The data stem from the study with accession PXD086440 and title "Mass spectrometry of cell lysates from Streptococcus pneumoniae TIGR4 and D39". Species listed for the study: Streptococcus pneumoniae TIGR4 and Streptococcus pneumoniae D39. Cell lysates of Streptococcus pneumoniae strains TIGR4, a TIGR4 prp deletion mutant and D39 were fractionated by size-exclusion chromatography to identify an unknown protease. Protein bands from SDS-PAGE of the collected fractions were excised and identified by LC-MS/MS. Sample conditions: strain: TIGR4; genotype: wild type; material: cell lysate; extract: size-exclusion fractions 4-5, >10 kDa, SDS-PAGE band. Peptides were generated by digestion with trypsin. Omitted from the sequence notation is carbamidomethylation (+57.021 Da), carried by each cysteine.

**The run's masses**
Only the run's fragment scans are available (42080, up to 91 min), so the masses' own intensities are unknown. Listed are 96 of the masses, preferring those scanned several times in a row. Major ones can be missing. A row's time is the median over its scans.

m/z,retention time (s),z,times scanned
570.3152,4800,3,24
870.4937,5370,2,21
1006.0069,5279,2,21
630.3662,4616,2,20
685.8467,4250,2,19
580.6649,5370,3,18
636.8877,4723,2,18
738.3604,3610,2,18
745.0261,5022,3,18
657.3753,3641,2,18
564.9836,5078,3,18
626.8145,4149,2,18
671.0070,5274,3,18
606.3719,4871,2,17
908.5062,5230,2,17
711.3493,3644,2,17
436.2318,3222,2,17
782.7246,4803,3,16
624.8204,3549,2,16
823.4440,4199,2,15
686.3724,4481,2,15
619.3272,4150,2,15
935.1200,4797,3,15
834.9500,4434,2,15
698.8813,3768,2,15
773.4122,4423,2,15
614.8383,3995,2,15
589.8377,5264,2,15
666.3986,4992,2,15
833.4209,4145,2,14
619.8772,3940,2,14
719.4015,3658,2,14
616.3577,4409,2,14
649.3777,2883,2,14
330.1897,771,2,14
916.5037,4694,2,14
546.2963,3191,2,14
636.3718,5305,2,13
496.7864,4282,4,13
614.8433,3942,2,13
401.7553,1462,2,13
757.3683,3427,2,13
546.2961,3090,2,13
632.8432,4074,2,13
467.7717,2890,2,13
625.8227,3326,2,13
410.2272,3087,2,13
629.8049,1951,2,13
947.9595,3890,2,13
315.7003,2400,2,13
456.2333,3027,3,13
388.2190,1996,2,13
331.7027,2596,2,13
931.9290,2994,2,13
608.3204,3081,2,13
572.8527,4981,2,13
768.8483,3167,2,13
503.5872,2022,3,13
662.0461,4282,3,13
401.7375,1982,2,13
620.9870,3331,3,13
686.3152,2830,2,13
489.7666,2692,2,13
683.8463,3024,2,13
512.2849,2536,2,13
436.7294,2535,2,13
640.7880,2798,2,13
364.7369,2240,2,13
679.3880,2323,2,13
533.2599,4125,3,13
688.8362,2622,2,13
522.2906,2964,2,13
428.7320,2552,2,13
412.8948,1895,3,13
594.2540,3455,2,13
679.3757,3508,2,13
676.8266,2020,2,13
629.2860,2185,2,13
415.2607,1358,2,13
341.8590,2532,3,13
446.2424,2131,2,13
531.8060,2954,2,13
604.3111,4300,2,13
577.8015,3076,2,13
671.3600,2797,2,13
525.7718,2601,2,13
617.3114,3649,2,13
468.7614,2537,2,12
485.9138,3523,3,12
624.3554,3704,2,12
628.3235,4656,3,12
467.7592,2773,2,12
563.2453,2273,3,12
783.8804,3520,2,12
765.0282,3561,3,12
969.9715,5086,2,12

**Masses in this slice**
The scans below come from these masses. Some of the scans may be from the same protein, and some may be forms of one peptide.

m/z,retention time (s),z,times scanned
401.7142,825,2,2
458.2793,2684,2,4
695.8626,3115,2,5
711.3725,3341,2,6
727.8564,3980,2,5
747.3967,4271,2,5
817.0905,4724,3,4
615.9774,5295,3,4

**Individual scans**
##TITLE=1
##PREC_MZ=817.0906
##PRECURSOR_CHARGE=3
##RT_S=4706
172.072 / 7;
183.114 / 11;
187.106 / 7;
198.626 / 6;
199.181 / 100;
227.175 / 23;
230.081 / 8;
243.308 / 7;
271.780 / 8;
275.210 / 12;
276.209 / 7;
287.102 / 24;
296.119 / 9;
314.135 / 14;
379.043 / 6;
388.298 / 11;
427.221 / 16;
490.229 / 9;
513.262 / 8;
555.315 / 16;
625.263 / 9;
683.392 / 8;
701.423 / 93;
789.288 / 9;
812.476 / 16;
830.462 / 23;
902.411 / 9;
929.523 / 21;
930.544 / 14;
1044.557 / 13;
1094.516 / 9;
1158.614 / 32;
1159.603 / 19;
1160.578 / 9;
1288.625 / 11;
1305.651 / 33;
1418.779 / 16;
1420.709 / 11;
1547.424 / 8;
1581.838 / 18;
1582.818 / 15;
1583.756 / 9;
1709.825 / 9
Suggested sequence: LIDGNLNGAYLFNDVEPSELKK
Estimated probability: 0.99
Protein: Prephenate dehydratase (SPD_1197, A0A0H2ZNC6)
Peak assignments: 275.210 [y2]; 388.298 [y3]; 701.423 [y6]; 830.462 [y7]; 929.523 [y8]; 1044.557 [y9]; 1158.614 [y10]; 1305.651 [y11]; 1418.779 [y12]; 1581.838 [y13]; 227.175 [b2]; 513.262 [b5]; 1288.625 [y11-NH3]; 1159.603 [y21-H2O²⁺]; 199.181 [a2]; 172.072 [int. GN]; 287.102 [int. DGN]; 314.135 [int. EPS]; 427.221 [int. PSEL]; 490.229 [int. LFND]; 555.315 [int. PSELK]

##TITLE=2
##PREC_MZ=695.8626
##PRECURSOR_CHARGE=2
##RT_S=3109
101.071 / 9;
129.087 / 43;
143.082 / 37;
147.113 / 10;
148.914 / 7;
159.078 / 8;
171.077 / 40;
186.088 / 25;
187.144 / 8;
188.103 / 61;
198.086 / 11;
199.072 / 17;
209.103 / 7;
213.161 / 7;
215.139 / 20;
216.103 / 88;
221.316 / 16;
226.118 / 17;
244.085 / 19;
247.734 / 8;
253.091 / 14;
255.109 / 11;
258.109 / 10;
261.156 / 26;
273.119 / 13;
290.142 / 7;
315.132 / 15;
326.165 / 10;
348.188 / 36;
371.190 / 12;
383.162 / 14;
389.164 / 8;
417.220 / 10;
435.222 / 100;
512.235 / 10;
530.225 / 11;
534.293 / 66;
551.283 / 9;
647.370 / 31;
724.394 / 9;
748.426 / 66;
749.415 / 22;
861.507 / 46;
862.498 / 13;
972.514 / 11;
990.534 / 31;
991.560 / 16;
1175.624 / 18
Suggested sequence: NTGQELTIVSSNK
Estimated probability: 0.99
Protein: Prephenate dehydratase (SPD_1197, A0A0H2ZNC6)
Peak assignments: 147.113 [y1]; 261.156 [y2]; 348.188 [y3]; 435.222 [y4]; 534.293 [y5]; 647.370 [y6]; 748.426 [y7]; 861.507 [y8]; 990.534 [y9]; 1175.624 [y11]; 273.119 [b3]; 530.225 [b5]; 551.283 [y10-NH3²⁺]; 198.086 [b2-H2O]; 199.072 [b2-NH3]; 255.109 [b3-H2O]; 383.162 [b4-H2O]; 188.103 [a2]; 159.078 [int. TG]; 186.088 [int. GQ]; 187.144 [int. LT-CO]; 213.161 [int. IV]; 215.139 [int. LT]; 258.109 [int. QE]; 315.132 [int. GQE]; 101.071 [imm(Q)]

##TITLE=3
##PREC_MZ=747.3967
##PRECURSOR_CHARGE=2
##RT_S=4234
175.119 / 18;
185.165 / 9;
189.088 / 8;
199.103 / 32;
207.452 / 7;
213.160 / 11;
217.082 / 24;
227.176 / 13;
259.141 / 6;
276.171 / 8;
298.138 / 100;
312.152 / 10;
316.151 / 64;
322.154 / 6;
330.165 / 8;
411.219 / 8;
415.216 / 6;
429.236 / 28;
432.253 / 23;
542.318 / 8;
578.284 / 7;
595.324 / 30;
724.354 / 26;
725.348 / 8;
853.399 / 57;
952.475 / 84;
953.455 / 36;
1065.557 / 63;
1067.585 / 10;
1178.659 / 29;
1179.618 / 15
Suggested sequence: DTVLLVEEYGVTR
Estimated probability: 0.99
Protein: Prephenate dehydratase (SPD_1197, A0A0H2ZNC6)
Peak assignments: 175.119 [y1]; 276.171 [y2]; 432.253 [y4]; 595.324 [y5]; 724.354 [y6]; 853.399 [y7]; 952.475 [y8]; 1065.557 [y9]; 1178.659 [y10]; 217.082 [b2]; 316.151 [b3]; 429.236 [b4]; 542.318 [b5]; 259.141 [y2-NH3]; 578.284 [y5-NH3]; 298.138 [b3-H2O]; 411.219 [b4-H2O]; 189.088 [a2]; 185.165 [int. VL-CO]; 213.160 [int. VL]; 227.176 [int. LL]

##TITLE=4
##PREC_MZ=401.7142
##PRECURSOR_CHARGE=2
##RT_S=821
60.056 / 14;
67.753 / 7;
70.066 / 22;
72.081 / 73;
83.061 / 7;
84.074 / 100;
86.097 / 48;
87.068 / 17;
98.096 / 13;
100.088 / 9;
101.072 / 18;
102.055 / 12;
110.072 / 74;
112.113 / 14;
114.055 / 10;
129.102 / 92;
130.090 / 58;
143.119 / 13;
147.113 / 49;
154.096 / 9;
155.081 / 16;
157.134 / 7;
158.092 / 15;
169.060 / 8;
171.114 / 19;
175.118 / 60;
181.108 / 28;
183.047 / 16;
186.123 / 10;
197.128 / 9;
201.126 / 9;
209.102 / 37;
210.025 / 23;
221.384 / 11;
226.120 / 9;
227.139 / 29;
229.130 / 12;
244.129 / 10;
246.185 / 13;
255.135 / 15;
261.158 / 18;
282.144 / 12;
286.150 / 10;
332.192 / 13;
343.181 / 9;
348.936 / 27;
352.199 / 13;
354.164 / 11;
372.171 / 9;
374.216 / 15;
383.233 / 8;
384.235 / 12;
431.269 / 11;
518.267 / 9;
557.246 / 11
Suggested sequence: HAYANVK
Estimated probability: 0.85
Protein: Prephenate dehydratase (SPD_1197, A0A0H2ZNC6)
Peak assignments: 147.113 [y1]; 246.185 [y2]; 431.269 [y4]; 209.102 [b2]; 372.171 [b3]; 557.246 [b5]; 129.102 [y1-H2O]; 130.090 [y1-NH3]; 354.164 [b3-H2O]; 181.108 [a2]; 72.081 [imm(V)]; 110.072 [imm(H)]

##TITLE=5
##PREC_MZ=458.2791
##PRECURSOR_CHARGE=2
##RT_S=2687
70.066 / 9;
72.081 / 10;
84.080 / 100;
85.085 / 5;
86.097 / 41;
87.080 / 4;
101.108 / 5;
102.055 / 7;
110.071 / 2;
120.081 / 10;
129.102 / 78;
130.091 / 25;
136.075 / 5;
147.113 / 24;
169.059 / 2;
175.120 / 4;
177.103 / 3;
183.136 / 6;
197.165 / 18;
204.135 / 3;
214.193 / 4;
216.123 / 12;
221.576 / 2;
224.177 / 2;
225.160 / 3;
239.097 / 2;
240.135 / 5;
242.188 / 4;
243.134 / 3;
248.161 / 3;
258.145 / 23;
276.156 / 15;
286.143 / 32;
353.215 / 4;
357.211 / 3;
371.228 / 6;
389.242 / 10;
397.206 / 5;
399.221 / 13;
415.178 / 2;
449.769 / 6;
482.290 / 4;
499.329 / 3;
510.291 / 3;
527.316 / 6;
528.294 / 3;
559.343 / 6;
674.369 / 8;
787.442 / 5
Suggested sequence: KIDGLIEK
Estimated probability: 0.99
Protein: Prephenate dehydratase (SPD_1197, A0A0H2ZNC6)
Peak assignments: 147.113 [y1]; 276.156 [y2]; 389.242 [y3]; 559.343 [y5]; 674.369 [y6]; 787.442 [y7]; 242.188 [b2]; 357.211 [b3]; 527.316 [b5]; 129.102 [y1-H2O]; 258.145 [y2-H2O]; 371.228 [y3-H2O]; 224.177 [b2-H2O]; 225.160 [b2-NH3]; 397.206 [b4-NH3]; 510.291 [b5-NH3]; 101.108 [a1]; 214.193 [a2]; 449.769 [p-NH3²⁺]; 399.221 [int. IDGL]; 84.080 [imm(K-NH3)]; 86.097 [imm(L/I)]; 102.055 [imm(E)]; 85.085 [imm(K-NH3) isotope]

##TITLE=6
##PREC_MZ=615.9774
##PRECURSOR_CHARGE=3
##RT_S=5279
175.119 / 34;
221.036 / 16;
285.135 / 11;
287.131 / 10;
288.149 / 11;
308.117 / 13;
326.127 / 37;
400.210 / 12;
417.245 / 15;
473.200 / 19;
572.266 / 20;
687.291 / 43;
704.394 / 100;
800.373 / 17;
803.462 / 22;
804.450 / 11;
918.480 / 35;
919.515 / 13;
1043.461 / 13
Suggested sequence: GMHFVDLQDVSSLLER
Estimated probability: 0.99
Protein: Prephenate dehydratase (SPD_1197, A0A0H2ZNC6)
Peak assignments: 175.119 [y1]; 417.245 [y3]; 704.394 [y6]; 803.462 [y7]; 918.480 [y8]; 326.127 [b3]; 473.200 [b4]; 572.266 [b5]; 687.291 [b6]; 800.373 [b7]; 1043.461 [b9]; 287.131 [y2-NH3]; 308.117 [b3-H2O]; 285.135 [int. HF]

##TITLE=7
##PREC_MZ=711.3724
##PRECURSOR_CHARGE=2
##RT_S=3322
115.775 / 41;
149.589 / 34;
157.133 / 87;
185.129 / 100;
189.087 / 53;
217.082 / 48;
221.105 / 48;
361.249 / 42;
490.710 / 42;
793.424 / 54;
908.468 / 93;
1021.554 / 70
Suggested sequence: IASELDTTETTLK
Estimated probability: 0.90
Protein: Prephenate dehydratase (SPD_1197, A0A0H2ZNC6)
Peak assignments: 361.249 [y3]; 908.468 [y8]; 1021.554 [y9]; 185.129 [b2]; 157.133 [a2]; 189.087 [int. SE-CO]; 217.082 [int. SE]

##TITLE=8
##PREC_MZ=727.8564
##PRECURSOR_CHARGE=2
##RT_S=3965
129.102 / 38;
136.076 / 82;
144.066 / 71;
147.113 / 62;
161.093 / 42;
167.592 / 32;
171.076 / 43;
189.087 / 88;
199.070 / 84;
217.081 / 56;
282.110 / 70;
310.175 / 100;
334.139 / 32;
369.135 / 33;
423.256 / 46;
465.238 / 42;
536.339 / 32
Suggested sequence: DTTSYSTYLIYK
Estimated probability: 0.90
Protein: Prephenate dehydratase (SPD_1197, A0A0H2ZNC6)
Peak assignments: 147.113 [y1]; 310.175 [y2]; 423.256 [y3]; 536.339 [y4]; 217.081 [b2]; 129.102 [y1-H2O]; 199.070 [b2-H2O]; 189.087 [a2]; 136.076 [imm(Y)]

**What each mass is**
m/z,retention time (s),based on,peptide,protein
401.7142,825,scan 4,HAYANVK,Prephenate dehydratase (A0A0H2ZNC6)
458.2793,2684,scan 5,KIDGLIEK,Prephenate dehydratase (A0A0H2ZNC6)
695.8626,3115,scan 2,NTGQELTIVSSNK,Prephenate dehydratase (A0A0H2ZNC6)
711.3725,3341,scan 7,IASELDTTETTLK,Prephenate dehydratase (A0A0H2ZNC6)
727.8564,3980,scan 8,DTTSYSTYLIYK,Prephenate dehydratase (A0A0H2ZNC6)
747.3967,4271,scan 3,DTVLLVEEYGVTR,Prephenate dehydratase (A0A0H2ZNC6)
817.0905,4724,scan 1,LIDGNLNGAYLFNDVEPSELKK,Prephenate dehydratase (A0A0H2ZNC6)
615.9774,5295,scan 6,GMHFVDLQDVSSLLER,Prephenate dehydratase (A0A0H2ZNC6)

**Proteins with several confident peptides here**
- Scans 1, 2, 3, 4, 5, 6, 7 and 8: 8 peptides of Prephenate dehydratase (SPD_1197, A0A0H2ZNC6). These scans cover residues 49-60, 86-120, 160-167, 170-176, 263-275 and 290-318 of its 344 residues.